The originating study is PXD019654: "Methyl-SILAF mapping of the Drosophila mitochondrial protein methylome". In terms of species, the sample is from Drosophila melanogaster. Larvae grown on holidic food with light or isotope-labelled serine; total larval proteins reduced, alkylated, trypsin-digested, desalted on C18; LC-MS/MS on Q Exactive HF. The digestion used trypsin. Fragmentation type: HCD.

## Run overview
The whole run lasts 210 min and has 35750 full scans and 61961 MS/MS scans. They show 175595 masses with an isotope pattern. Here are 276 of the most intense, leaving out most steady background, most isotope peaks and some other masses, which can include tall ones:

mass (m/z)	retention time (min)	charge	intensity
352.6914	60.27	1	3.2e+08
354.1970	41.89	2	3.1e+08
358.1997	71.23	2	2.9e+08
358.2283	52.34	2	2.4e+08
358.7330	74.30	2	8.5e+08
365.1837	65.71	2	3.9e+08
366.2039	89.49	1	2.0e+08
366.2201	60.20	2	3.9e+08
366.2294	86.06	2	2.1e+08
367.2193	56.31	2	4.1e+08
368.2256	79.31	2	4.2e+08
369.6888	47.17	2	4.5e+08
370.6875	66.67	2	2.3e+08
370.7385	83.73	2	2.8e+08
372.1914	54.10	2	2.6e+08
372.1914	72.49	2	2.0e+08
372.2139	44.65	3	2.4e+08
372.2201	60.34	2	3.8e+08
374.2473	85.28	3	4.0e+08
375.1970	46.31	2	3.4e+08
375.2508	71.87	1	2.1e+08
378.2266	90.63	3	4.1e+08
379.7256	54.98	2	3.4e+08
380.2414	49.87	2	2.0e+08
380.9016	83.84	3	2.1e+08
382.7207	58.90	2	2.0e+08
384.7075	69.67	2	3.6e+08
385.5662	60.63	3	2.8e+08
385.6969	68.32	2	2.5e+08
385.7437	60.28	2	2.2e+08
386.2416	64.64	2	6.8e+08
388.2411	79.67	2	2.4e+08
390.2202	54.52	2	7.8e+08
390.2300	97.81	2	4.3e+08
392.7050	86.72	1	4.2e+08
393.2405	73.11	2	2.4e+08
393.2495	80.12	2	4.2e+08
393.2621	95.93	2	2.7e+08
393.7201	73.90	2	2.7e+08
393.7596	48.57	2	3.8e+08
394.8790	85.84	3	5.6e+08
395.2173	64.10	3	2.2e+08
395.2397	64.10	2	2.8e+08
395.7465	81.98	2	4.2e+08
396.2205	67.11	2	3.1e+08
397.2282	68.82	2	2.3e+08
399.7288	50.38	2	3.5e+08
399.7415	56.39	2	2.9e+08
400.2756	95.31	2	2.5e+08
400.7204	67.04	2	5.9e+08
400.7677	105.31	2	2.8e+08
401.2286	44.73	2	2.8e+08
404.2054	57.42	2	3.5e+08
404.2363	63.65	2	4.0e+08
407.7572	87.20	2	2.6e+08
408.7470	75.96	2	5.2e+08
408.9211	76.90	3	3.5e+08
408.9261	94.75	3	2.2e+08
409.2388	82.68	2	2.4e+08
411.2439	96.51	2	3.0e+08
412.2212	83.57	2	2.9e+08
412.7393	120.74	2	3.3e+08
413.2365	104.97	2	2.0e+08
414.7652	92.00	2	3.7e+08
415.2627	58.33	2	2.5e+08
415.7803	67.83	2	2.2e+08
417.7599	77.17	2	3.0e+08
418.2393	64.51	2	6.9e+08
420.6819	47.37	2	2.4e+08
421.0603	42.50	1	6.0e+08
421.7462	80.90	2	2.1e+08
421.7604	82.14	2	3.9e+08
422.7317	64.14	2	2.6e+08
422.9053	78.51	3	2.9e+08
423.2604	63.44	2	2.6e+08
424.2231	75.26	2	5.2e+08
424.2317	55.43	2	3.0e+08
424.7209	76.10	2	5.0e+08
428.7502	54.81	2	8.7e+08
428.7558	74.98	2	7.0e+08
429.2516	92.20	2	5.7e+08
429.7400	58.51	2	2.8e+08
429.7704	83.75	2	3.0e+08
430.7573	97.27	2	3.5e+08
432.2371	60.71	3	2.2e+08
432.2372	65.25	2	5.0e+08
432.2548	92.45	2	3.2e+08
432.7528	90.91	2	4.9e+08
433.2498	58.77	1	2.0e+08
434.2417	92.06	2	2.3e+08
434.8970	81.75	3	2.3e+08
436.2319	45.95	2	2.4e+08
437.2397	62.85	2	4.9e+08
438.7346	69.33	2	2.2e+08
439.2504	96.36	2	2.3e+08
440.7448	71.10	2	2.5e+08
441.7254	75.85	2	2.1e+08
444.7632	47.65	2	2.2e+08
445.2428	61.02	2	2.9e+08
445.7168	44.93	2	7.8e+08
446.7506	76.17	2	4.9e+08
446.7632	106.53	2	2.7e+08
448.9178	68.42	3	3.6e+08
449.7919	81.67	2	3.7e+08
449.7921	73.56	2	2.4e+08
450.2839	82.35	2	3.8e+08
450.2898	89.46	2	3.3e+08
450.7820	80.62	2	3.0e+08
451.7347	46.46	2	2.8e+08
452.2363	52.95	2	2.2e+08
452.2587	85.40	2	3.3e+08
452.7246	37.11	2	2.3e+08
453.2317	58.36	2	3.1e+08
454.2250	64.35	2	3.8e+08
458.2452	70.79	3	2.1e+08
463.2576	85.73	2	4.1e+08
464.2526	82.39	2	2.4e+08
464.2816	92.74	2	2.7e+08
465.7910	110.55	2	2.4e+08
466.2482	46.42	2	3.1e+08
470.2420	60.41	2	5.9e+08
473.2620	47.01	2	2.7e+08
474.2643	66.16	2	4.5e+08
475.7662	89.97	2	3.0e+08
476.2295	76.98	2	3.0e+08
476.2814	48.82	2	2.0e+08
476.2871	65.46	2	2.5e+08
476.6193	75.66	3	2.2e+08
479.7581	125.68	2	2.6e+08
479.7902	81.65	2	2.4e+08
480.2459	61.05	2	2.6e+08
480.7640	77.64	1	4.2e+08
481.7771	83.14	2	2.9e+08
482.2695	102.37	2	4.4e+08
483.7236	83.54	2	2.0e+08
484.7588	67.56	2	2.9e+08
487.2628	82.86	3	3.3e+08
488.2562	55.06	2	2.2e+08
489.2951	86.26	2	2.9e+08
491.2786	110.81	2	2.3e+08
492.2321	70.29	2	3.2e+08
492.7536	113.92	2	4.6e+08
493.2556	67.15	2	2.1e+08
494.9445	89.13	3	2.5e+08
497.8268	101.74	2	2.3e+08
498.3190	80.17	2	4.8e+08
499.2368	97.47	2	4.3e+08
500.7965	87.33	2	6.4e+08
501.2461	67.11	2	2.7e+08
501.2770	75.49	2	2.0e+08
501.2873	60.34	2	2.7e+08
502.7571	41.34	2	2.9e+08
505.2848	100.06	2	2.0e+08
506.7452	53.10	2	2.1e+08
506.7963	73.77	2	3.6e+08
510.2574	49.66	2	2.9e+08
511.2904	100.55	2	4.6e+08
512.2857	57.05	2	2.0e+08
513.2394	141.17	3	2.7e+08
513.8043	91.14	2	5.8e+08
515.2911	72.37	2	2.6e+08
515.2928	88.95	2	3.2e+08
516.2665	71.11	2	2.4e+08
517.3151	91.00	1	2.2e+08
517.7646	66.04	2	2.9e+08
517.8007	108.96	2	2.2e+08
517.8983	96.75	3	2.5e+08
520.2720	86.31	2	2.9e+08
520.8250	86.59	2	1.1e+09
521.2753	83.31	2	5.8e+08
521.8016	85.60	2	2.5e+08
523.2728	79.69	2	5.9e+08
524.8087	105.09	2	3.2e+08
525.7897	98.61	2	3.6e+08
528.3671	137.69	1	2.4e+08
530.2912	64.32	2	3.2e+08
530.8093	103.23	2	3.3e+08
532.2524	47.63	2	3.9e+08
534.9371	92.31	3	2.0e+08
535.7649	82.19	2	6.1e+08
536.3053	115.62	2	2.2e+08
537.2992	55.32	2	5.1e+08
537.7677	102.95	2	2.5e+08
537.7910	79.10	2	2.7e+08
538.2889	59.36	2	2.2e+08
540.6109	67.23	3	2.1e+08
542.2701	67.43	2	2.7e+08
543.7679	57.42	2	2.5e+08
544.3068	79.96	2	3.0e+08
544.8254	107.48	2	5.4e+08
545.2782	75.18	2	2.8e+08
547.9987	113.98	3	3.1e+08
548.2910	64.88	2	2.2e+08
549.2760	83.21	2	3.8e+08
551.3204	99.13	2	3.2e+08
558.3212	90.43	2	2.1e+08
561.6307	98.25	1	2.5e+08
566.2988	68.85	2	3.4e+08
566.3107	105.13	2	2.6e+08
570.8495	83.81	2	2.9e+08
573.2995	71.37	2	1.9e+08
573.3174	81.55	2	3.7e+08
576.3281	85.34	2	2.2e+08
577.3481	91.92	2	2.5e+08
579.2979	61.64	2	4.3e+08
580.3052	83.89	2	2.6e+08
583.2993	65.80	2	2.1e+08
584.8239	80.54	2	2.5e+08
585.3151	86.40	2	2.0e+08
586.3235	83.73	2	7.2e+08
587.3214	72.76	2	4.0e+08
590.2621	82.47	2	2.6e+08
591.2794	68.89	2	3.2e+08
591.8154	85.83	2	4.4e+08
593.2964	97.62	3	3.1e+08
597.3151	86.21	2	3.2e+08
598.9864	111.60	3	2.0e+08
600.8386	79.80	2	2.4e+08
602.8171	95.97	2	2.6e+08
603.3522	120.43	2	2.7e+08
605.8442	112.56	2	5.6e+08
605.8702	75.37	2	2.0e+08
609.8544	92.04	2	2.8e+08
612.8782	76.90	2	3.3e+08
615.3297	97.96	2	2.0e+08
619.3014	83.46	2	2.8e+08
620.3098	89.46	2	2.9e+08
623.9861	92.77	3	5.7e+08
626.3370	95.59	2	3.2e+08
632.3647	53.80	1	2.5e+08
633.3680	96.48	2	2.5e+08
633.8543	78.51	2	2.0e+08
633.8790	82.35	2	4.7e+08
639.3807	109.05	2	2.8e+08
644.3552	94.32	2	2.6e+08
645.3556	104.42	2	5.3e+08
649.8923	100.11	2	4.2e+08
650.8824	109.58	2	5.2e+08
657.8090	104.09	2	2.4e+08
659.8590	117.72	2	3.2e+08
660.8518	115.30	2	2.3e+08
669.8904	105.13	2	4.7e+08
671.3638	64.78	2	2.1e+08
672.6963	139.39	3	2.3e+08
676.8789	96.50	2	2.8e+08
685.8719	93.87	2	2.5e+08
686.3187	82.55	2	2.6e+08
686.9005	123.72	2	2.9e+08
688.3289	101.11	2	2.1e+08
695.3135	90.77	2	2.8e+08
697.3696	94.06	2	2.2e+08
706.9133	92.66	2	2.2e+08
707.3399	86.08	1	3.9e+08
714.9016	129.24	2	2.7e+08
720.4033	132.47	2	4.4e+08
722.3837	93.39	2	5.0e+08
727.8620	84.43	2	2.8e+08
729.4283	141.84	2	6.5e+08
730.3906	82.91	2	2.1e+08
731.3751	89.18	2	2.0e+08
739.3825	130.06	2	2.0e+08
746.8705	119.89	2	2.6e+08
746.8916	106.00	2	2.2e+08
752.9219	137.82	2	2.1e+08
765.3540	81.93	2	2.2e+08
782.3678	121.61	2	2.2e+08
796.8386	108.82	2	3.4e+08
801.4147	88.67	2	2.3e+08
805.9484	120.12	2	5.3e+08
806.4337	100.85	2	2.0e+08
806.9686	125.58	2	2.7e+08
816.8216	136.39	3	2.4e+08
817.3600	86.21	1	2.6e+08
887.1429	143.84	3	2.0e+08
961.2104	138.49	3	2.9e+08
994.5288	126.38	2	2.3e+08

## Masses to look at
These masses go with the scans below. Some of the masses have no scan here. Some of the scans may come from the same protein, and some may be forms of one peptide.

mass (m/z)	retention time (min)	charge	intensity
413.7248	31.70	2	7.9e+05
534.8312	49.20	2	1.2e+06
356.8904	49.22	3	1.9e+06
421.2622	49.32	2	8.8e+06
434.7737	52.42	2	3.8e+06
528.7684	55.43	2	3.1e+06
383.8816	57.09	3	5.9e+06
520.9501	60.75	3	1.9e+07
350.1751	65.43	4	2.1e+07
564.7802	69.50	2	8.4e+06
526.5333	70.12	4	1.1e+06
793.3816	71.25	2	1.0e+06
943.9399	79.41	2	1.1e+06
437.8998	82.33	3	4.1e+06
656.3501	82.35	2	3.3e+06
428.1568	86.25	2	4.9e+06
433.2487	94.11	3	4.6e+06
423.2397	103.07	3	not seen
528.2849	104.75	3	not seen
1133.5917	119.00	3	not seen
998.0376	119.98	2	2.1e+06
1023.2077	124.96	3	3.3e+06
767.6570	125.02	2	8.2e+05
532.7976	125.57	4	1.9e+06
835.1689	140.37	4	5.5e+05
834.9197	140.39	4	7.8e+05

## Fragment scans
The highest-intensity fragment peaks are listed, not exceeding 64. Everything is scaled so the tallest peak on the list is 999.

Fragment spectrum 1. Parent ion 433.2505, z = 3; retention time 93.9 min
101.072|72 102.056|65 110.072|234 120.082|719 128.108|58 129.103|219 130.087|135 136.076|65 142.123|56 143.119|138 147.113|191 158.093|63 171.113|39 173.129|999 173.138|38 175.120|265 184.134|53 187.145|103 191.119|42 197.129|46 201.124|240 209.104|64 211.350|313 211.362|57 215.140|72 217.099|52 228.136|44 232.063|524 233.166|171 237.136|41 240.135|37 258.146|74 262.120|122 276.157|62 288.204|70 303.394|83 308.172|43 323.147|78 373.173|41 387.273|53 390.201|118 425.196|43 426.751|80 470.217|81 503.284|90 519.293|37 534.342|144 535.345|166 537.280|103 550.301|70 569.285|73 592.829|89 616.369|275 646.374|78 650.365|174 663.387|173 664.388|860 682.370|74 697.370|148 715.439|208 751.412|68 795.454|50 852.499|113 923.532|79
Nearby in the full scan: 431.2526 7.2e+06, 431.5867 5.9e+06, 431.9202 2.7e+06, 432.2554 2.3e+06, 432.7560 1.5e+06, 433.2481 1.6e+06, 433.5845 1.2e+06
Fragment ions:
m/z 147.11: y1 +K
m/z 276.16: y2 +E
m/z 390.20: y3 +N
m/z 503.28: y4 +L
m/z 616.37: y5 +L
m/z 715.44: y6 +V
m/z 852.50: y7 +H
m/z 426.75: y7++
m/z 923.53: y8 +A
m/z 519.29: y9++ +N
m/z 592.83: y10++ +F
m/z 682.37: b6
m/z 795.45: b7 +L
m/z 129.10: y1-H2O
m/z 130.09: y1-NH3
m/z 258.15: y2-H2O
m/z 373.17: y3-NH3
m/z 233.17: a2
m/z 308.17: AHV internal
m/z 323.15: NAH internal
m/z 470.22: FNAH internal
m/z 102.06: imm(E)
m/z 110.07: imm(H)
m/z 120.08: imm(F)
Proposed peptide: IFNAHVLLNEK
Match confidence: very strong
Alternatives: none
Protein: Nitrilase and fragile histidine triad fusion protein NitFhit (NitFhit, O76464)

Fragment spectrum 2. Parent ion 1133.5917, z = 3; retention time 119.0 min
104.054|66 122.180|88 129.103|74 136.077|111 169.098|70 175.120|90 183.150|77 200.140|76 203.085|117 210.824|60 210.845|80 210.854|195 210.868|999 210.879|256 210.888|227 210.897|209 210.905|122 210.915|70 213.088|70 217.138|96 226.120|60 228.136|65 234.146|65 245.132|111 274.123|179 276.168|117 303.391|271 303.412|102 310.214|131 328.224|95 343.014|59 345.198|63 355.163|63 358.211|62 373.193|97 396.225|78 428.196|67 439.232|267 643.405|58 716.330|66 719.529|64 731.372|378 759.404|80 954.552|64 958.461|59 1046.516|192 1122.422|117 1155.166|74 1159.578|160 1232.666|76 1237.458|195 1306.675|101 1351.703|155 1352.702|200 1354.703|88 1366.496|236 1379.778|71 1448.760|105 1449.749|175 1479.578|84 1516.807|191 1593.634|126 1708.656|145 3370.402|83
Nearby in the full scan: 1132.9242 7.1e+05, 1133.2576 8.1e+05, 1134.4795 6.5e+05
Fragment ions:
m/z 234.15: y2 +SK
m/z 731.37: y6
m/z 1046.52: y9 +TVD
m/z 1306.68: y11 +FI
m/z 1516.81: y13 +PI
m/z 203.09: b2 +MA
m/z 274.12: b3 +A
m/z 373.19: b4 +V
m/z 716.33: b7 +VDE
m/z 1159.58: b11
m/z 129.10: y1-H2O
m/z 345.20: a4
m/z 104.05: imm(M)
Proposed peptide: MAAVVDEVEKSPQTPAVQPIFITVDPERDSK selected as M+2
Match confidence: strong
Alternatives: none
Protein: AT19154p (Scox, Q9VMX4)

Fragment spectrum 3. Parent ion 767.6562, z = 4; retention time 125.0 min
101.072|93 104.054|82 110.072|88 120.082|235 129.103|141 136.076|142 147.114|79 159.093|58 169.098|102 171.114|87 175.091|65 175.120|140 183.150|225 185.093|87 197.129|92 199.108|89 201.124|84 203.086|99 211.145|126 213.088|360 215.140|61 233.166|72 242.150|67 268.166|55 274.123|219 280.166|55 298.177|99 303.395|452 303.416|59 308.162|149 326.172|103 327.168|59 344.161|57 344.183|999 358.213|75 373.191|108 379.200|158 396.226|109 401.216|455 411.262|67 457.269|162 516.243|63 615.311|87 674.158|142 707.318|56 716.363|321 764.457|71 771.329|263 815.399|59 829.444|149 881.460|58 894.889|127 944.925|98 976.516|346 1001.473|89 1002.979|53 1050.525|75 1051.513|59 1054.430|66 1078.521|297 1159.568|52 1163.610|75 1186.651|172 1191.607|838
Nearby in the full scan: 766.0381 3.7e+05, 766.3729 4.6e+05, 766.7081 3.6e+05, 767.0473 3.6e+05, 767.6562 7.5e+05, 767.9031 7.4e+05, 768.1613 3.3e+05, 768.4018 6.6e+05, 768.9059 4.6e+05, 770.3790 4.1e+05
Fragment ions:
m/z 175.12: y1 +R
m/z 401.22: y3 +PE
m/z 516.24: y4 +D
m/z 615.31: y5 +V
m/z 308.16: y5++
m/z 716.36: y6 +T
m/z 829.44: y7 +I
m/z 976.52: y8 +F
m/z 1186.65: y10 +PI
m/z 203.09: b2 +MA
m/z 274.12: b3 +A
m/z 373.19: b4 +V
m/z 815.40: b8
m/z 1159.57: b11 +EKS
m/z 175.09: a2
m/z 242.15: AAV internal
m/z 268.17: PAV internal
m/z 327.17: PQT internal
m/z 358.21: PIF internal
m/z 396.23: PAVQ internal
m/z 101.07: imm(Q)
m/z 104.05: imm(M)
m/z 120.08: imm(F)
Proposed peptide: MAAVVDEVEKSPQTPAVQPIFITVDPER selected as M+1
Match confidence: strong
Alternatives: none
Protein: AT19154p (Scox, Q9VMX4)

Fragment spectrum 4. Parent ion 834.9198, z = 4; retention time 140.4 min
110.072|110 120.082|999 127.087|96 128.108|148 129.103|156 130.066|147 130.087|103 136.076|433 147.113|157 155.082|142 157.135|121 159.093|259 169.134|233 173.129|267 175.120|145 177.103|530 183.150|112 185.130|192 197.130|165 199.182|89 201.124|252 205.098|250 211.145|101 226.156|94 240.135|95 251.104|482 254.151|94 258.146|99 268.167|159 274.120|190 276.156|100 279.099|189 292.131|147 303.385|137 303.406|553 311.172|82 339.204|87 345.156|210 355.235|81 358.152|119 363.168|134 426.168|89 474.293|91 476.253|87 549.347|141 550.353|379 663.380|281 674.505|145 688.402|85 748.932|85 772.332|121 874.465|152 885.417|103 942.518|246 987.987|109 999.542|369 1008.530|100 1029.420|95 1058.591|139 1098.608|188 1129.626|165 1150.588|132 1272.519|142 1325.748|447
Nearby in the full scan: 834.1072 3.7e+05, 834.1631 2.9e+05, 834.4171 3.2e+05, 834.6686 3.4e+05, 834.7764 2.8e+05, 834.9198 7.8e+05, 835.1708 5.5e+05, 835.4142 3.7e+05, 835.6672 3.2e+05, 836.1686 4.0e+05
Fragment ions:
m/z 147.11: y1 +K
m/z 688.40: y6
m/z 874.47: y8 +AD
m/z 1058.59: y10 +AL
m/z 1129.63: y11 +A
m/z 1325.75: y13 +PV
m/z 663.38: y13++
m/z 279.10: b2 +DY
m/z 426.17: b3 +F
m/z 1029.42: b8
m/z 1272.52: b10 +WG
m/z 129.10: y1-H2O
m/z 130.09: y1-NH3
m/z 226.16: y2-H2O
m/z 251.10: a2
m/z 254.15: GPV internal
m/z 268.17: PVA internal
m/z 339.20: PVAA internal
m/z 355.24: VAAL internal
m/z 358.15: NWG internal
m/z 110.07: imm(H)
m/z 120.08: imm(F)
m/z 136.08: imm(Y)
m/z 159.09: imm(W)
Proposed peptide: DYFMSTHFWGPVANWGIPVAALADTQKSPK selected as M+2
Match confidence: strong
Alternatives: none
Protein: Mitochondrial pyruvate carrier 1 (Mpc1, Q7KSC4)

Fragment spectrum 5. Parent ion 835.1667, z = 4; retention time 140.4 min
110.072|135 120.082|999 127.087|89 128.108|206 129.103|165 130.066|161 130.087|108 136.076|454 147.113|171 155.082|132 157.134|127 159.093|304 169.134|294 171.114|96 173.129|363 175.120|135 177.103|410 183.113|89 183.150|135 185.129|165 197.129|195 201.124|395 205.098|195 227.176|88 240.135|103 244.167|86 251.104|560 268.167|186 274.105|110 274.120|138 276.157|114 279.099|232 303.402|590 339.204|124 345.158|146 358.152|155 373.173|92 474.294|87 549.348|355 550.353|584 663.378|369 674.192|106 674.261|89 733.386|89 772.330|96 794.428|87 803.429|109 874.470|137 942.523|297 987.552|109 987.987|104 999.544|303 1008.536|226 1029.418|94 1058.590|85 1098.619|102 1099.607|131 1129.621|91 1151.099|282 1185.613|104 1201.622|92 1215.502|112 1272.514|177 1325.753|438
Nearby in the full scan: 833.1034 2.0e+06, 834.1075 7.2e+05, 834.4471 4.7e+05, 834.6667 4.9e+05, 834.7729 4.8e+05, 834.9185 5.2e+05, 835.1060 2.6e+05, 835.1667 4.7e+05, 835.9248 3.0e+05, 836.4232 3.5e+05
Fragment ions:
m/z 147.11: y1 +K
m/z 244.17: y2 +P
m/z 803.43: y7
m/z 874.47: y8 +A
m/z 987.55: y9 +L
m/z 1058.59: y10 +A
m/z 1129.62: y11 +A
m/z 1325.75: y13 +PV
m/z 663.38: y13++
m/z 279.10: b2 +DY
m/z 1029.42: b8
m/z 1215.50: b9 +W
m/z 1272.51: b10 +G
m/z 129.10: y1-H2O
m/z 130.09: y1-NH3
m/z 251.10: a2
m/z 268.17: PVA internal
m/z 339.20: PVAA internal
m/z 110.07: imm(H)
m/z 120.08: imm(F)
m/z 136.08: imm(Y)
m/z 159.09: imm(W)
Proposed peptide: DYFMSTHFWGPVAN(+0.98)WGIPVAALADTQKSPK selected as M+2
Match confidence: moderate
Alternatives: DYFMSTHFWGPVANWGIPVAALADTQKSPK selected as M+3 [very weak]
Deamidation and a 13C precursor both add about 1 Da.
Protein: Mitochondrial pyruvate carrier 1 (Mpc1, Q7KSC4)

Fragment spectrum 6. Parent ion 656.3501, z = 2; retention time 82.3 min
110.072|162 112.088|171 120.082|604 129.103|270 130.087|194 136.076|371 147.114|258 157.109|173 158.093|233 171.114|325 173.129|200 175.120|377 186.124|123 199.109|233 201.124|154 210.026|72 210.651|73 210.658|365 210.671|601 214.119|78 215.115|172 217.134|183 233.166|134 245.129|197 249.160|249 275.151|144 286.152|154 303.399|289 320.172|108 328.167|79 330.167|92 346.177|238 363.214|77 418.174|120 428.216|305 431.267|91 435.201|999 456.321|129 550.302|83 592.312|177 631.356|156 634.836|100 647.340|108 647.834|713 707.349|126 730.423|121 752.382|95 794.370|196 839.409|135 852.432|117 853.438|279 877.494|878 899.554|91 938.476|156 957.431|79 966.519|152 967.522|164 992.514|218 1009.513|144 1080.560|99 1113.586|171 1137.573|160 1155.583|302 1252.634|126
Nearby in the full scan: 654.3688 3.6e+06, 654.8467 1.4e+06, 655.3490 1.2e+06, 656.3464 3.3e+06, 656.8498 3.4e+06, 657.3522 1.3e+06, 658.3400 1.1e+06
Fragment ions:
m/z 175.12: y1 +R
m/z 631.36: y7
m/z 730.42: y8 +V
m/z 877.49: y9 +F
m/z 992.51: y10 +D
m/z 1155.58: y11 +Y
m/z 320.17: b2 +RY
m/z 435.20: b3 +D
m/z 839.41: b7
m/z 938.48: b8 +V
m/z 1009.51: b9 +A
m/z 1080.56: b10 +A
m/z 1137.57: b11 +G
m/z 157.11: y1-H2O
m/z 158.09: y1-NH3
m/z 215.12: y2-NH3
m/z 286.15: y3-NH3
m/z 418.17: b3-NH3
m/z 647.34: parent-H2O++
m/z 647.83: parent-NH3++
m/z 171.11: VA internal
m/z 173.13: TV-CO internal
m/z 201.12: TV internal
m/z 112.09: imm(R-NH3)
m/z 120.08: imm(F)
m/z 136.08: imm(Y)
Proposed peptide: RYDFVGTVAAGR
Match confidence: very strong
Alternatives: none
Protein: Frataxin homolog, mitochondrial (fh, Q9W385)

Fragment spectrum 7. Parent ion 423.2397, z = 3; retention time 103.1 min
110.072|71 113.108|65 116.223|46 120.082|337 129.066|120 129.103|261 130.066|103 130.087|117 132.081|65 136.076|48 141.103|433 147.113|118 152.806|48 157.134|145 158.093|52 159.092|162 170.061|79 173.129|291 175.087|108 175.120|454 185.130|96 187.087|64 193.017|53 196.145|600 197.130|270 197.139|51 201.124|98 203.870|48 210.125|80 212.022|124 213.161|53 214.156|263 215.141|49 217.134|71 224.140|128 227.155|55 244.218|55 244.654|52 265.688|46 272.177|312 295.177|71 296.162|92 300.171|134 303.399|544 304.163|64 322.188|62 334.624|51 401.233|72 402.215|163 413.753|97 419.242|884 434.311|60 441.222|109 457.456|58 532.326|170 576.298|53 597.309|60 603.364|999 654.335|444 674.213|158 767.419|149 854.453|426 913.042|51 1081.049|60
Fragment ions:
m/z 175.12: y1 +R
m/z 304.16: y2 +E
m/z 441.22: y3 +H
m/z 597.31: y5 +GV
m/z 654.34: y6 +G
m/z 767.42: y7 +L
m/z 854.45: y8 +S
m/z 300.17: b2 +IW
m/z 158.09: y1-NH3
m/z 272.18: a2
m/z 110.07: imm(H)
m/z 159.09: imm(W)
Proposed peptide: IWISLGGVHER selected as M+1
Match confidence: very strong
Alternatives: none
Protein: Nitrilase and fragile histidine triad fusion protein NitFhit (NitFhit, O76464)

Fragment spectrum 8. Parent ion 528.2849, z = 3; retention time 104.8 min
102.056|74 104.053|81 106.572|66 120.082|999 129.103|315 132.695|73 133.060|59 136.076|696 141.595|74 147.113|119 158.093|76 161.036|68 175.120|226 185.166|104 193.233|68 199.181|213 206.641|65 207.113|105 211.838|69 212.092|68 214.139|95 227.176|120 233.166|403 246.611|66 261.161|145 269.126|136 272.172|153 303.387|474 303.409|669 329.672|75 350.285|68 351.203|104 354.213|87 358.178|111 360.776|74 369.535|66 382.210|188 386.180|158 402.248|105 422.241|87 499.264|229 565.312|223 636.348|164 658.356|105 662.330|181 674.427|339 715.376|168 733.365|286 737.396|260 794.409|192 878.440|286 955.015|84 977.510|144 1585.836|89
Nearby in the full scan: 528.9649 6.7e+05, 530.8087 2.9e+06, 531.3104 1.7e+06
Fragment ions:
m/z 175.12: y1 +R
m/z 402.25: y3 +NL
m/z 565.31: y4 +Y
m/z 636.35: y5 +A
m/z 737.40: y6 +T
m/z 386.18: b3 +RND
m/z 499.26: b4 +I
m/z 662.33: b5 +Y
m/z 733.37: b6 +A
m/z 158.09: y1-NH3
m/z 136.08: imm(Y)
Proposed peptide: RNDIYALTAYNLR
Match confidence: very strong
Alternatives: none
Protein: Nitrilase and fragile histidine triad fusion protein NitFhit (NitFhit, O76464)

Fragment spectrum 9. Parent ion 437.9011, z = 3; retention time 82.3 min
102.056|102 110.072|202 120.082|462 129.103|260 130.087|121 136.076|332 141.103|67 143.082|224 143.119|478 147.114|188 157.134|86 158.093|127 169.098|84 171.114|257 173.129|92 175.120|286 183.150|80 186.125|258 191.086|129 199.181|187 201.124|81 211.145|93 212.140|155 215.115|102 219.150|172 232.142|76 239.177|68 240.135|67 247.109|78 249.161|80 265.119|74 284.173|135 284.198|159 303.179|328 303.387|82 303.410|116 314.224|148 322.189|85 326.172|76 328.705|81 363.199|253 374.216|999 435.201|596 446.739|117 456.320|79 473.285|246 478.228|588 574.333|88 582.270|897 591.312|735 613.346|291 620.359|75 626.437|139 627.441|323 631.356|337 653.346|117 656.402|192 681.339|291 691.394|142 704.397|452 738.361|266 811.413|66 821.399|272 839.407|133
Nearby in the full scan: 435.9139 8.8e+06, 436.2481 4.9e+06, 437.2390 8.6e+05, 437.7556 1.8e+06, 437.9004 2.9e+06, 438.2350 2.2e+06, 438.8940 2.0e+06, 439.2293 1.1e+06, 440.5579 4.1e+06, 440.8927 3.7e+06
Same neutral mass as scan 6, at another charge and at about the same time. Shared peaks include that scan's b3, b7, y1 and y7.
Fragment ions:
m/z 175.12: y1 +R
m/z 232.14: y2 +G
m/z 303.18: y3 +A
m/z 374.22: y4 +A
m/z 473.29: y5 +V
m/z 574.33: y6 +T
m/z 631.36: y7 +G
m/z 435.20: b3 +RYD
m/z 582.27: b4 +F
m/z 681.34: b5 +V
m/z 738.36: b6 +G
m/z 839.41: b7 +T
m/z 158.09: y1-NH3
m/z 215.12: y2-NH3
m/z 613.35: y7-H2O
m/z 821.40: b7-H2O
m/z 653.35: a5
m/z 811.41: a7
m/z 143.08: AA internal
m/z 143.12: VA-CO internal
m/z 171.11: VA internal
m/z 173.13: TV-CO internal
m/z 201.12: TV internal
m/z 120.08: imm(F)
m/z 136.08: imm(Y)
Proposed peptide: RYDFVGTVAAGR
Match confidence: very strong
Alternatives: none
Protein: Frataxin homolog, mitochondrial (fh, Q9W385)

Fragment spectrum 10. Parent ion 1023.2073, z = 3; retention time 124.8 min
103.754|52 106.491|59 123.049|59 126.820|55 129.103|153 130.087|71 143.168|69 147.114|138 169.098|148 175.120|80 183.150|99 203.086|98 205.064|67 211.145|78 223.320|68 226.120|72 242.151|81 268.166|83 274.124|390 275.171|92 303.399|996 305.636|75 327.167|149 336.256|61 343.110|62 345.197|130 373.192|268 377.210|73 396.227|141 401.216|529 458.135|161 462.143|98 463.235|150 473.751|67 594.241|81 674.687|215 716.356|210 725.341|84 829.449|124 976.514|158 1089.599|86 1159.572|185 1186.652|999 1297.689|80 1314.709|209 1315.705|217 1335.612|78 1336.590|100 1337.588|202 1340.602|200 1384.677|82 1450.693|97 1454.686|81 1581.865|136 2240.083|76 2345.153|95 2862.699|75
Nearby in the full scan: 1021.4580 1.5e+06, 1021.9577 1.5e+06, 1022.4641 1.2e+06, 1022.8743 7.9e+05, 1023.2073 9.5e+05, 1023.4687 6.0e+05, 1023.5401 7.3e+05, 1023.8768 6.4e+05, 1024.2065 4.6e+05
Fragment ions:
m/z 175.12: y1 +R
m/z 401.22: y3 +PE
m/z 716.36: y6 +TVD
m/z 829.45: y7 +I
m/z 976.51: y8 +F
m/z 1089.60: y9 +I
m/z 1186.65: y10 +P
m/z 1314.71: y11 +Q
m/z 1581.87: y14 +PAV
m/z 203.09: b2 +MA
m/z 274.12: b3 +A
m/z 373.19: b4 +V
m/z 1159.57: b11
m/z 1384.68: b13 +PQ
m/z 1297.69: y11-NH3
m/z 345.20: a4
m/z 169.10: PA internal
m/z 183.15: PI-CO internal
m/z 211.15: PI internal
m/z 226.12: PQ internal
m/z 242.15: AAV internal
m/z 268.17: PAV internal
m/z 327.17: PQT internal
m/z 396.23: PAVQ internal
m/z 1315.71: y11 isotope
Proposed peptide: MAAVVDEVEKSPQTPAVQPIFITVDPER selected as M+1
Match confidence: very strong
Alternatives: none
Protein: AT19154p (Scox, Q9VMX4)

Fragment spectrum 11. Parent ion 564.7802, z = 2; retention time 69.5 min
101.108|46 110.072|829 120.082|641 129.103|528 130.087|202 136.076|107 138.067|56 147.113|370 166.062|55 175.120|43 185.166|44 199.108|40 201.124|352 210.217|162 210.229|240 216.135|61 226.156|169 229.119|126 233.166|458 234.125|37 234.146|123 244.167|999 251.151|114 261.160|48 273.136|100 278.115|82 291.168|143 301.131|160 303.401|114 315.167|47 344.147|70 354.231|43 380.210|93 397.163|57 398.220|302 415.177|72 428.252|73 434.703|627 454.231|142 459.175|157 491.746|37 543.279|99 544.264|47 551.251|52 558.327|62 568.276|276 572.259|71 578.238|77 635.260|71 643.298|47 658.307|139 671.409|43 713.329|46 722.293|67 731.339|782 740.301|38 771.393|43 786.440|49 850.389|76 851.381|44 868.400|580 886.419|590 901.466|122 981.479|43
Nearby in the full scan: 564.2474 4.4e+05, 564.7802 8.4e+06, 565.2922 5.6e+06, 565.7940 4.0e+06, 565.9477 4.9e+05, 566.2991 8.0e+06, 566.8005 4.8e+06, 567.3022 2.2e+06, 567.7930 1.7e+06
Fragment ions:
m/z 147.11: y1 +K
m/z 234.15: y2 +S
m/z 291.17: y3 +G
m/z 454.23: y4 +Y
m/z 568.28: y5 +N
m/z 731.34: y6 +Y
m/z 868.40: y7 +H
m/z 434.70: y7++
m/z 981.48: y8 +L
m/z 261.16: b2 +FL
m/z 398.22: b3 +H
m/z 129.10: y1-H2O
m/z 130.09: y1-NH3
m/z 216.14: y2-H2O
m/z 551.25: y5-NH3
m/z 713.33: y6-H2O
m/z 850.39: y7-H2O
m/z 380.21: b3-H2O
m/z 543.28: b4-H2O
m/z 658.31: b5-NH3
m/z 233.17: a2
m/z 251.15: LH internal
m/z 273.14: HY-CO internal
m/z 278.12: YN internal
m/z 301.13: HY internal
m/z 415.18: HYN internal
m/z 578.24: HYNY internal
m/z 101.11: imm(K)
m/z 110.07: imm(H)
m/z 120.08: imm(F)
m/z 136.08: imm(Y)
Proposed peptide: FLHYNYGSK
Match confidence: very strong
Alternatives: none
Protein: Mitochondrial pyruvate carrier 1 (Mpc1, Q7KSC4)

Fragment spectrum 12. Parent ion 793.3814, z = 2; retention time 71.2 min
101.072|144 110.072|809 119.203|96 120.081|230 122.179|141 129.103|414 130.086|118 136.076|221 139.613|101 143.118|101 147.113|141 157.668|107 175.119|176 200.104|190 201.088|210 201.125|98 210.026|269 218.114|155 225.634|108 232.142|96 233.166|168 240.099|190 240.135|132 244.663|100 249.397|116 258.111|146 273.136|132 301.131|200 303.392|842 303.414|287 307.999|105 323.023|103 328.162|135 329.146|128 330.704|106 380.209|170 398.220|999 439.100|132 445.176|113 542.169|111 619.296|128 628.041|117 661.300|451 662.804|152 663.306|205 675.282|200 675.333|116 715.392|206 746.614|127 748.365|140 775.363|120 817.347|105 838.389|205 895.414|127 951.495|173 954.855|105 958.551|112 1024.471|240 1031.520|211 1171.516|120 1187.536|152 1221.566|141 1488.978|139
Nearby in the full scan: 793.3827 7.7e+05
Fragment ions:
m/z 218.11: y2 +QA
m/z 1024.47: y9
m/z 1187.54: y10 +Y
m/z 662.80: y11++ +H
m/z 398.22: b3 +FLH
m/z 675.33: b5 +YN
m/z 838.39: b6 +Y
m/z 895.41: b7 +G
m/z 748.37: b12++
m/z 200.10: y2-H2O
m/z 201.09: y2-NH3
m/z 328.16: y3-H2O
m/z 329.15: y3-NH3
m/z 380.21: b3-H2O
m/z 1221.57: b10-H2O
m/z 233.17: a2
m/z 101.07: imm(Q)
m/z 110.07: imm(H)
m/z 120.08: imm(F)
m/z 136.08: imm(Y)
m/z 663.31: y11++ isotope
Proposed peptide: FLHYNYGSKEQQA selected as M+1
Match confidence: very strong
Alternatives: none
Protein: Mitochondrial pyruvate carrier 1 (Mpc1, Q7KSC4)

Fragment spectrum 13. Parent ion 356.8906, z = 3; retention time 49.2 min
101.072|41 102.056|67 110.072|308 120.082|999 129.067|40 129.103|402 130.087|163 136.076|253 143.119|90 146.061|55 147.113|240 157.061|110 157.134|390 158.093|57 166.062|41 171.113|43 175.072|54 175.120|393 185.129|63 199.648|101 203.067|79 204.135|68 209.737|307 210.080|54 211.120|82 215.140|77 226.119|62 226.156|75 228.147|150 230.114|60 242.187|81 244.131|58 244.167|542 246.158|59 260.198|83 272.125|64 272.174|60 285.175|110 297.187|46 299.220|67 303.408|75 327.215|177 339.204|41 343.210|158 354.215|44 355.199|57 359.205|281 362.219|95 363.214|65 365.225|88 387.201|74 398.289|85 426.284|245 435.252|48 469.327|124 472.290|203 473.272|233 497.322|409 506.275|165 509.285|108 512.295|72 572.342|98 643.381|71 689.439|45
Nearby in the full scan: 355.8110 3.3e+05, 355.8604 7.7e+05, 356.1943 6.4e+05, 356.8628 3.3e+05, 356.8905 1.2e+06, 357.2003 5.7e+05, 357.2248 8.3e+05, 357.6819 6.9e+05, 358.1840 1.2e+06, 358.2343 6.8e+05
Fragment ions:
m/z 147.11: y1 +K
m/z 244.17: y2 +P
m/z 473.27: y4 +TQ
m/z 572.34: y5 +V
m/z 643.38: y6 +A
m/z 228.15: b2 +AR
m/z 327.22: b3 +V
m/z 426.28: b4 +V
m/z 497.32: b5 +A
m/z 129.10: y1-H2O
m/z 130.09: y1-NH3
m/z 226.16: y2-H2O
m/z 354.22: y3-H2O
m/z 355.20: y3-NH3
m/z 363.21: y7-NH3++
m/z 211.12: b2-NH3
m/z 299.22: a3
m/z 398.29: a4
m/z 469.33: a5
m/z 101.07: imm(Q)
Proposed peptide: ARVVAVTQPK
Match confidence: very strong
Alternatives: none
Protein: Large ribosomal subunit protein uL10m (mRpL10, Q9VPL3)

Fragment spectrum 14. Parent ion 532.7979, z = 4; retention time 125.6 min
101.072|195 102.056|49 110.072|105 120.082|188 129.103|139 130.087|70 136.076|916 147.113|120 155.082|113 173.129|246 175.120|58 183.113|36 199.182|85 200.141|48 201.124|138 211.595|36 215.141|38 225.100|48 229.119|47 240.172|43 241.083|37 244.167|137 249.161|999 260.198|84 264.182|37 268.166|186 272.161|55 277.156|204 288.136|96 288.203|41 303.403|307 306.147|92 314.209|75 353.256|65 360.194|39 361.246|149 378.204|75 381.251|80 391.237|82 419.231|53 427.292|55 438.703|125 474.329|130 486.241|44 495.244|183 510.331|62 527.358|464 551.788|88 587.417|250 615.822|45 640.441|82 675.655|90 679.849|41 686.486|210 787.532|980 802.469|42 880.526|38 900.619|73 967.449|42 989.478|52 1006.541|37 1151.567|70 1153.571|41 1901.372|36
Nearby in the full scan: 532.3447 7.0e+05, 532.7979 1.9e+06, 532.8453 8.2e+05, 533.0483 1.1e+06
Fragment ions:
m/z 147.11: y1 +K
m/z 260.20: y2 +L
m/z 527.36: y5 +PGI
m/z 264.18: y5++
m/z 640.44: y6 +I
m/z 225.10: b2 +HS
m/z 438.70: b8++
m/z 989.48: b9 +L
m/z 495.24: b9++
m/z 551.79: b10++ +L
m/z 615.82: b11++ +Q
m/z 679.85: b12++ +Q
m/z 129.10: y1-H2O
m/z 130.09: y1-NH3
m/z 510.33: y5-NH3
m/z 880.53: y8-NH3
m/z 486.24: b9-H2O++
m/z 101.07: imm(Q)
m/z 102.06: imm(E)
m/z 110.07: imm(H)
Proposed peptide: HSGQSLHELLQQEIPGILK selected as M+1
Match confidence: very strong
Alternatives: none
Protein: Frataxin homolog, mitochondrial (fh, Q9W385)

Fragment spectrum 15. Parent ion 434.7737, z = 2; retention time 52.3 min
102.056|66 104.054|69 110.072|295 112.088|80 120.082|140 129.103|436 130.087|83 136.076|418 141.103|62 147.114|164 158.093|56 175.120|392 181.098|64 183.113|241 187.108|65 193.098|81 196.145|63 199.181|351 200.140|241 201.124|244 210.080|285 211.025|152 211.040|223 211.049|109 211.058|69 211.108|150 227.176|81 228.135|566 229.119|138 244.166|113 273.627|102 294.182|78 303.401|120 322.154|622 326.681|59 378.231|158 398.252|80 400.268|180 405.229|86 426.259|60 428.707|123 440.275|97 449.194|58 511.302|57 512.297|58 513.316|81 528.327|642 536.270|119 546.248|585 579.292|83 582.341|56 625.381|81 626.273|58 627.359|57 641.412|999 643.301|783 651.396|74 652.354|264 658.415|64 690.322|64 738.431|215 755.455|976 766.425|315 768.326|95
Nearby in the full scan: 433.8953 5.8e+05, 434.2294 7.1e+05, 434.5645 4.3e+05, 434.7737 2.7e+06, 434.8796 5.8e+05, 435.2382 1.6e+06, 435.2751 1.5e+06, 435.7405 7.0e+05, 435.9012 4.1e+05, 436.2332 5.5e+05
Fragment ions:
m/z 147.11: y1 +K
m/z 244.17: y2 +P
m/z 400.27: y3 +R
m/z 528.33: y4 +Q
m/z 641.41: y5 +I
m/z 755.46: y6 +N
m/z 378.23: y6++
m/z 228.14: b2 +IN
m/z 625.38: b5 +IQR
m/z 129.10: y1-H2O
m/z 130.09: y1-NH3
m/z 511.30: y4-NH3
m/z 738.43: y6-NH3
m/z 211.11: b2-NH3
m/z 200.14: a2
m/z 426.26: parent-NH3++
m/z 398.25: IQR internal
m/z 512.30: NIQR internal
m/z 112.09: imm(R-NH3)
Proposed peptide: INIQRPK
Match confidence: very strong
Alternatives: none
Protein: Large ribosomal subunit protein uL10m (mRpL10, Q9VPL3)

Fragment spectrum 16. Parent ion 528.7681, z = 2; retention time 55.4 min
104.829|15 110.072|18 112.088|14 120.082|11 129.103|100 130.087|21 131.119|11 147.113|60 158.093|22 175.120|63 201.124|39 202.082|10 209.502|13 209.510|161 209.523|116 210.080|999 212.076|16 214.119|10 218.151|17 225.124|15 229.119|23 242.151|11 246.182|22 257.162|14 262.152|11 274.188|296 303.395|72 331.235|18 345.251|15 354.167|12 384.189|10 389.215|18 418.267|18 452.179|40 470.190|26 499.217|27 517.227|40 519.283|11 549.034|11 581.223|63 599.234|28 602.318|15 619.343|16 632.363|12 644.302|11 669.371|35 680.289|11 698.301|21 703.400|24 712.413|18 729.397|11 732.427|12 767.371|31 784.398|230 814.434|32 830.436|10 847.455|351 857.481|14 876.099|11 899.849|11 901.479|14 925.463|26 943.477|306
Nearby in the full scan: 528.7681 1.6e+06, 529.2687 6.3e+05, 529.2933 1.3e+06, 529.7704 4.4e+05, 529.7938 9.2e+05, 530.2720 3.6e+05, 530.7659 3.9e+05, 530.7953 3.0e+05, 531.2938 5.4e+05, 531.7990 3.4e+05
Fragment ions: no ion series assigned
Proposed peptide: none found

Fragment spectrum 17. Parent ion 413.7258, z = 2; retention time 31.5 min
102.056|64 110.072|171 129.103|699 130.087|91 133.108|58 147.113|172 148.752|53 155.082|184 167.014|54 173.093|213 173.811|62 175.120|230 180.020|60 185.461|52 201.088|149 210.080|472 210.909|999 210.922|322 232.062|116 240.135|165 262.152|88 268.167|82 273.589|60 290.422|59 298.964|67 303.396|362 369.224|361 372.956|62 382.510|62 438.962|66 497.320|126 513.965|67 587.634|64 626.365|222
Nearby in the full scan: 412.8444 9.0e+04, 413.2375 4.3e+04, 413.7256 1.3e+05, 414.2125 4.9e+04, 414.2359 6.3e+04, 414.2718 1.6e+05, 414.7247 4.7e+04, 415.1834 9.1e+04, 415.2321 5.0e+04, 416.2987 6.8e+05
Fragment ions:
m/z 175.12: y1 +R
m/z 369.22: y3 +PP
m/z 497.32: y4 +K
m/z 626.37: y5 +E
m/z 201.09: b2 +AE
m/z 173.09: a2
m/z 102.06: imm(E)
Proposed peptide: AEEKPPR
Match confidence: strong
Alternatives: none
Protein: Nitrilase and fragile histidine triad fusion protein NitFhit (NitFhit, O76464)

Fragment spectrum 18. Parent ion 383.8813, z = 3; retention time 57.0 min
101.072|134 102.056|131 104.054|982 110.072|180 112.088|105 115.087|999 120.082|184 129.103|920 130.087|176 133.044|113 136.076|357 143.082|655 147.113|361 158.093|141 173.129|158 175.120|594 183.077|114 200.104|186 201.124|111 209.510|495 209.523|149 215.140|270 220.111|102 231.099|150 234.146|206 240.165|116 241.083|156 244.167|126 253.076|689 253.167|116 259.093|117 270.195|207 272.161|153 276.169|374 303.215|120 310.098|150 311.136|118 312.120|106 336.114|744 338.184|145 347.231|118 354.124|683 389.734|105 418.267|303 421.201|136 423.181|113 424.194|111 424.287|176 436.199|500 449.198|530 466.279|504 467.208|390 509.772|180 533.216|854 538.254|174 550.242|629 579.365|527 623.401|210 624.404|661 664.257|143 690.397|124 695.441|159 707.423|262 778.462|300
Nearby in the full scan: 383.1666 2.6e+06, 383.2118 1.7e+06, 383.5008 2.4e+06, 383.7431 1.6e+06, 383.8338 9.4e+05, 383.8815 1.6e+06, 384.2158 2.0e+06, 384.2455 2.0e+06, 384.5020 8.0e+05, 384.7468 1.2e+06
Fragment ions:
m/z 147.11: y1 +K
m/z 303.22: y2 +R
m/z 466.28: y3 +Y
m/z 579.37: y4 +I
m/z 707.42: y5 +Q
m/z 778.46: y6 +A
m/z 389.73: y6++
m/z 129.10: y1-H2O
m/z 130.09: y1-NH3
m/z 690.40: y5-NH3
m/z 509.77: y8-H2O++
m/z 215.14: a2
m/z 101.07: imm(Q)
m/z 102.06: imm(E)
m/z 112.09: imm(R-NH3)
m/z 136.08: imm(Y)
Proposed peptide: IEEAQIYRK
Match confidence: very strong
Alternatives: none
Protein: Nitrilase and fragile histidine triad fusion protein NitFhit (NitFhit, O76464)

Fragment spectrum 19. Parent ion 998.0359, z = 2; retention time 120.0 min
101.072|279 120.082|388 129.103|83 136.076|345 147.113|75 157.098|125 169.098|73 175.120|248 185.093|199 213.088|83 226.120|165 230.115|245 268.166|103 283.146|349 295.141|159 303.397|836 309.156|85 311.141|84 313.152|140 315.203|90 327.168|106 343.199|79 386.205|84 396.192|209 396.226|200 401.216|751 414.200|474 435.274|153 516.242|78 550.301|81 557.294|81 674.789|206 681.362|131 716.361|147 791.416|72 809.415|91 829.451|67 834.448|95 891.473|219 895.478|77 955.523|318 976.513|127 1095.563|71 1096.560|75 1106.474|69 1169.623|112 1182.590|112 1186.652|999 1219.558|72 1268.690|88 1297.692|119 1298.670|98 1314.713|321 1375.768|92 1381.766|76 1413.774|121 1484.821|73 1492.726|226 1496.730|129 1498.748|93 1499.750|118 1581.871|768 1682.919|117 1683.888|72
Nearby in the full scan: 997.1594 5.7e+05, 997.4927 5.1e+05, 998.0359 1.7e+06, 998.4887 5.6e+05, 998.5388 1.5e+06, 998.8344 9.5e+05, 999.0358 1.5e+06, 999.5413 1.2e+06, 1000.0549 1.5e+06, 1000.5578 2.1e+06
Fragment ions:
m/z 175.12: y1 +R
m/z 401.22: y3 +PE
m/z 516.24: y4 +D
m/z 716.36: y6 +TV
m/z 829.45: y7 +I
m/z 976.51: y8 +F
m/z 1186.65: y10 +PI
m/z 1314.71: y11 +Q
m/z 1413.77: y12 +V
m/z 1484.82: y13 +A
m/z 1581.87: y14 +P
m/z 1682.92: y15 +T
m/z 185.09: b2 +SP
m/z 313.15: b3 +Q
m/z 414.20: b4 +T
m/z 681.36: b7 +PAV
m/z 809.42: b8 +Q
m/z 1169.62: y10-NH3
m/z 1297.69: y11-NH3
m/z 295.14: b3-H2O
m/z 396.19: b4-H2O
m/z 791.42: b8-H2O
m/z 157.10: a2
m/z 386.21: a4
m/z 169.10: PA internal
m/z 213.09: DP internal
m/z 226.12: PQ internal
m/z 230.12: QT internal
m/z 268.17: PAV internal
m/z 309.16: PQT-H2O internal
m/z 327.17: PQT internal
m/z 396.23: PAVQ internal
m/z 101.07: imm(Q)
m/z 120.08: imm(F)
Proposed peptide: SPQTPAVQPIFITVDPER
Match confidence: very strong
Alternatives: none
Protein: AT19154p (Scox, Q9VMX4)

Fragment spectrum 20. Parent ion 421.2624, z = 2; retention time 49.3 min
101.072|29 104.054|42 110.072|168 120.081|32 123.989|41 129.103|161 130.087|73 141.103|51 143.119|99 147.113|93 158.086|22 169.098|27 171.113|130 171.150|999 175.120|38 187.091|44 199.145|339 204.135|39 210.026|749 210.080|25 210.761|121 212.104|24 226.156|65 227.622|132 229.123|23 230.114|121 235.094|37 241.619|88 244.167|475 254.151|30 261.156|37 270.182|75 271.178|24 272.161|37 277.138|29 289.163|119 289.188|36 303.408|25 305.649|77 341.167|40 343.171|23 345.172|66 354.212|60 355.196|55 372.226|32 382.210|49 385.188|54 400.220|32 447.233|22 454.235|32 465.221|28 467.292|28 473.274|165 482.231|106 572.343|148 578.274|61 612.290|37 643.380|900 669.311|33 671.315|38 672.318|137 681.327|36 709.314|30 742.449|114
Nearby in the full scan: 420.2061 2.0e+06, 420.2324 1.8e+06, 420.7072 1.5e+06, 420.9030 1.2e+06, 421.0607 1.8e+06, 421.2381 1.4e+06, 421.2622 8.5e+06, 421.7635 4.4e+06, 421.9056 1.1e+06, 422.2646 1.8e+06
Compared with scan 13, the neutral mass is about 227.14 Da lighter. The peaks in common include that scan's y1, y2, y4, y5 and y6. Moved by the same mass: scan 13's b4 to 199.15 (b2 here), b5 to 270.18 (b3 here).
Fragment ions:
m/z 147.11: y1 +K
m/z 244.17: y2 +P
m/z 372.23: y3 +Q
m/z 473.27: y4 +T
m/z 572.34: y5 +V
m/z 643.38: y6 +A
m/z 742.45: y7 +V
m/z 199.15: b2 +VV
m/z 270.18: b3 +A
m/z 129.10: y1-H2O
m/z 130.09: y1-NH3
m/z 226.16: y2-H2O
m/z 354.21: y3-H2O
m/z 355.20: y3-NH3
m/z 171.15: a2
m/z 143.12: VA-CO internal
m/z 171.11: VA internal
m/z 212.10: TQ-H2O internal
m/z 230.11: TQ internal
m/z 254.15: AVT-H2O internal
m/z 272.16: AVT internal
m/z 400.22: AVTQ internal
m/z 101.07: imm(Q)
Proposed peptide: VVAVTQPK
Match confidence: very strong
Alternatives: none
Protein: Large ribosomal subunit protein uL10m (mRpL10, Q9VPL3)

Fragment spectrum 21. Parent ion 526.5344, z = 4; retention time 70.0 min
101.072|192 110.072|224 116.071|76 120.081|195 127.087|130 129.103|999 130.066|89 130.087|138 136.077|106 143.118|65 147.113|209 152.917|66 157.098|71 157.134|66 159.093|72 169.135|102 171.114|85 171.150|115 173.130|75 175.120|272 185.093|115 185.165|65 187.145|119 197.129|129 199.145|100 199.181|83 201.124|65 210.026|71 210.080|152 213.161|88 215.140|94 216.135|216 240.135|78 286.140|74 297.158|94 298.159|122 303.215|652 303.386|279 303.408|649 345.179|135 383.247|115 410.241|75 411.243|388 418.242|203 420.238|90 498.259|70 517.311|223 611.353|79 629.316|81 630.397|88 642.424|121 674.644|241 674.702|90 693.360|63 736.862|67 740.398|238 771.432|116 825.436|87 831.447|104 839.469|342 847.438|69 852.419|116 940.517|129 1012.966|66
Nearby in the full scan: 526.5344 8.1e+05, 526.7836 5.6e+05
Fragment ions:
m/z 175.12: y1 +R
m/z 303.22: y2 +K
m/z 418.24: y3 +D
m/z 517.31: y4 +V
m/z 630.40: y5 +I
m/z 216.14: b2 +SK
m/z 345.18: b3 +E
m/z 629.32: b11++
m/z 736.86: b13++ +TN
m/z 101.07: imm(Q)
m/z 120.08: imm(F)
Proposed peptide: SKEPTQDRPFATNIVDKR selected as M+1
Match confidence: strong
Alternatives: none
Protein: Nitrilase and fragile histidine triad fusion protein NitFhit (NitFhit, O76464)

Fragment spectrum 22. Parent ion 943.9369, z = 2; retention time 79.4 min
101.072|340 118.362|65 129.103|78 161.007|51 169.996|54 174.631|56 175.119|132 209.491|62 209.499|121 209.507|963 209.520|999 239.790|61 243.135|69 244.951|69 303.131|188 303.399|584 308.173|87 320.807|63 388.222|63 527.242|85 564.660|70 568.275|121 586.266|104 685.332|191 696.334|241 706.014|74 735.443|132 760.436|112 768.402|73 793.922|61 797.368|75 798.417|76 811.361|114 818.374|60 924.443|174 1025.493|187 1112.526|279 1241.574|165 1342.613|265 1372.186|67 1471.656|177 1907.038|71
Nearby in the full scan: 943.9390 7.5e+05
Fragment ions:
m/z 175.12: y1 +R
m/z 568.28: y4 +TYE
m/z 696.33: y6 +GA
m/z 811.36: y7 +D
m/z 924.44: y8 +L
m/z 1025.49: y9 +T
m/z 1112.53: y10 +S
m/z 1241.57: y11 +E
m/z 1342.61: y12 +T
m/z 1471.66: y13 +E
m/z 303.13: b3 +SSQ
m/z 527.24: b5-H2O
m/z 101.07: imm(Q)
Proposed peptide: SSQIETESTLDGATYER
Match confidence: very strong
Alternatives: none
Protein: Frataxin homolog, mitochondrial (fh, Q9W385)

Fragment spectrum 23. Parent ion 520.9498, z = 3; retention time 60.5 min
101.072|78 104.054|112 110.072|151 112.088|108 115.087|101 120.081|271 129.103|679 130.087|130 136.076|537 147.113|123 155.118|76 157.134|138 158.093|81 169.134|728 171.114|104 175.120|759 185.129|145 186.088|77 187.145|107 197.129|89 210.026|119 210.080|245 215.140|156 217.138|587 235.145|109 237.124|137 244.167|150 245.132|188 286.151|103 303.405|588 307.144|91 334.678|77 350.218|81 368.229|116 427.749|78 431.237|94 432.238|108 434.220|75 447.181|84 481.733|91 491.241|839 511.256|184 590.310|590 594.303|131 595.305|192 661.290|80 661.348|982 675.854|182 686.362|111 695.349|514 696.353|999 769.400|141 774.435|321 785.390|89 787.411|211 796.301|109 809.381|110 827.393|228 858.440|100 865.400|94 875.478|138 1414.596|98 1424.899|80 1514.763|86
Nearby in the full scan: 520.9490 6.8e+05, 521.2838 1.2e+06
Fragment ions:
m/z 175.12: y1 +R
m/z 434.22: y3 +QM
m/z 491.24: y4 +G
m/z 590.31: y5 +V
m/z 661.35: y6 +A
m/z 774.44: y7 +I
m/z 875.48: y8 +T
m/z 686.36: b6
m/z 787.41: b7 +T
m/z 158.09: y1-NH3
m/z 334.68: b6-H2O++
m/z 769.40: b7-H2O
m/z 101.07: imm(Q)
m/z 104.05: imm(M)
m/z 112.09: imm(R-NH3)
Proposed peptide: RKDQSATIAVGQMR
Match confidence: very strong
Alternatives: none
Protein: Nitrilase and fragile histidine triad fusion protein NitFhit (NitFhit, O76464)

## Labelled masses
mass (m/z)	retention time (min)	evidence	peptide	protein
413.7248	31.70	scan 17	AEEKPPR	NitFhit
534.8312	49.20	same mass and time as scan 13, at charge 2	ARVVAVTQPK	mRpL10
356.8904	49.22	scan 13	ARVVAVTQPK	mRpL10
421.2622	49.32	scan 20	VVAVTQPK	mRpL10
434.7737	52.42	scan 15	INIQRPK	mRpL10
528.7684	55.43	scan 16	not assigned	-
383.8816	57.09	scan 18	IEEAQIYRK	NitFhit
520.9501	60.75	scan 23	RKDQSATIAVGQMR	NitFhit
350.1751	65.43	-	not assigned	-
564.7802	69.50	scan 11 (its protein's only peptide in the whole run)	FLHYNYGSK	Mpc1 (rests on one peptide)
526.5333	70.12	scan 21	SKEPTQDRPFATNIVDKR selected as M+1	NitFhit
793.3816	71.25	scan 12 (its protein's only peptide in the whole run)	FLHYNYGSKEQQA selected as M+1	Mpc1 (rests on one peptide)
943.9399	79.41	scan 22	SSQIETESTLDGATYER	fh
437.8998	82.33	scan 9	RYDFVGTVAAGR	fh
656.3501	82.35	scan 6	RYDFVGTVAAGR	fh
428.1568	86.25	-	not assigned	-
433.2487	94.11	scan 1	IFNAHVLLNEK	NitFhit
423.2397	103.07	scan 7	IWISLGGVHER selected as M+1	NitFhit
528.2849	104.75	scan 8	RNDIYALTAYNLR	NitFhit
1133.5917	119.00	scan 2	MAAVVDEVEKSPQTPAVQPIFITVDPERDSK selected as M+2	Scox
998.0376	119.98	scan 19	SPQTPAVQPIFITVDPER	Scox
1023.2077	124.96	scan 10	MAAVVDEVEKSPQTPAVQPIFITVDPER selected as M+1	Scox
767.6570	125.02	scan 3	MAAVVDEVEKSPQTPAVQPIFITVDPER selected as M+1	Scox
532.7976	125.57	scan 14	HSGQSLHELLQQEIPGILK selected as M+1	fh
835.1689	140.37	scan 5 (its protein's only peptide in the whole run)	DYFMSTHFWGPVAN(+0.98)WGIPVAALADTQKSPK selected as M+2 (uncertain)	Mpc1 (rests on one peptide)
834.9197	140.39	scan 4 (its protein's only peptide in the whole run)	DYFMSTHFWGPVANWGIPVAALADTQKSPK selected as M+2	Mpc1 (rests on one peptide)

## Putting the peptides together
- Scans 1, 7, 8, 17, 18, 21 and 23: 7 peptides of Nitrilase and fragile histidine triad fusion protein NitFhit (NitFhit, O76464). These scans cover residues 28-41, 108-118, 123-133, 296-326, 434-440 and 446-454 of its 460 residues.
- Scans 2, 3, 10 and 19: 3 peptides of AT19154p (Scox, Q9VMX4). These scans cover residues 124-154 of its 251 residues.
- Scans 4, 5, 11 and 12: 3 peptides of Mitochondrial pyruvate carrier 1 (Mpc1, Q7KSC4). These scans cover residues 17-46 and 95-107 of its 107 residues.
- Scans 6, 9, 14 and 22: 3 peptides of Frataxin homolog, mitochondrial (fh, Q9W385). These scans cover residues 59-75, 143-154 and 159-177 of its 190 residues.
- Scans 13, 15 and 20: 3 peptides of Large ribosomal subunit protein uL10m (mRpL10, Q9VPL3). These scans cover residues 28-34 and 41-50 of its 248 residues.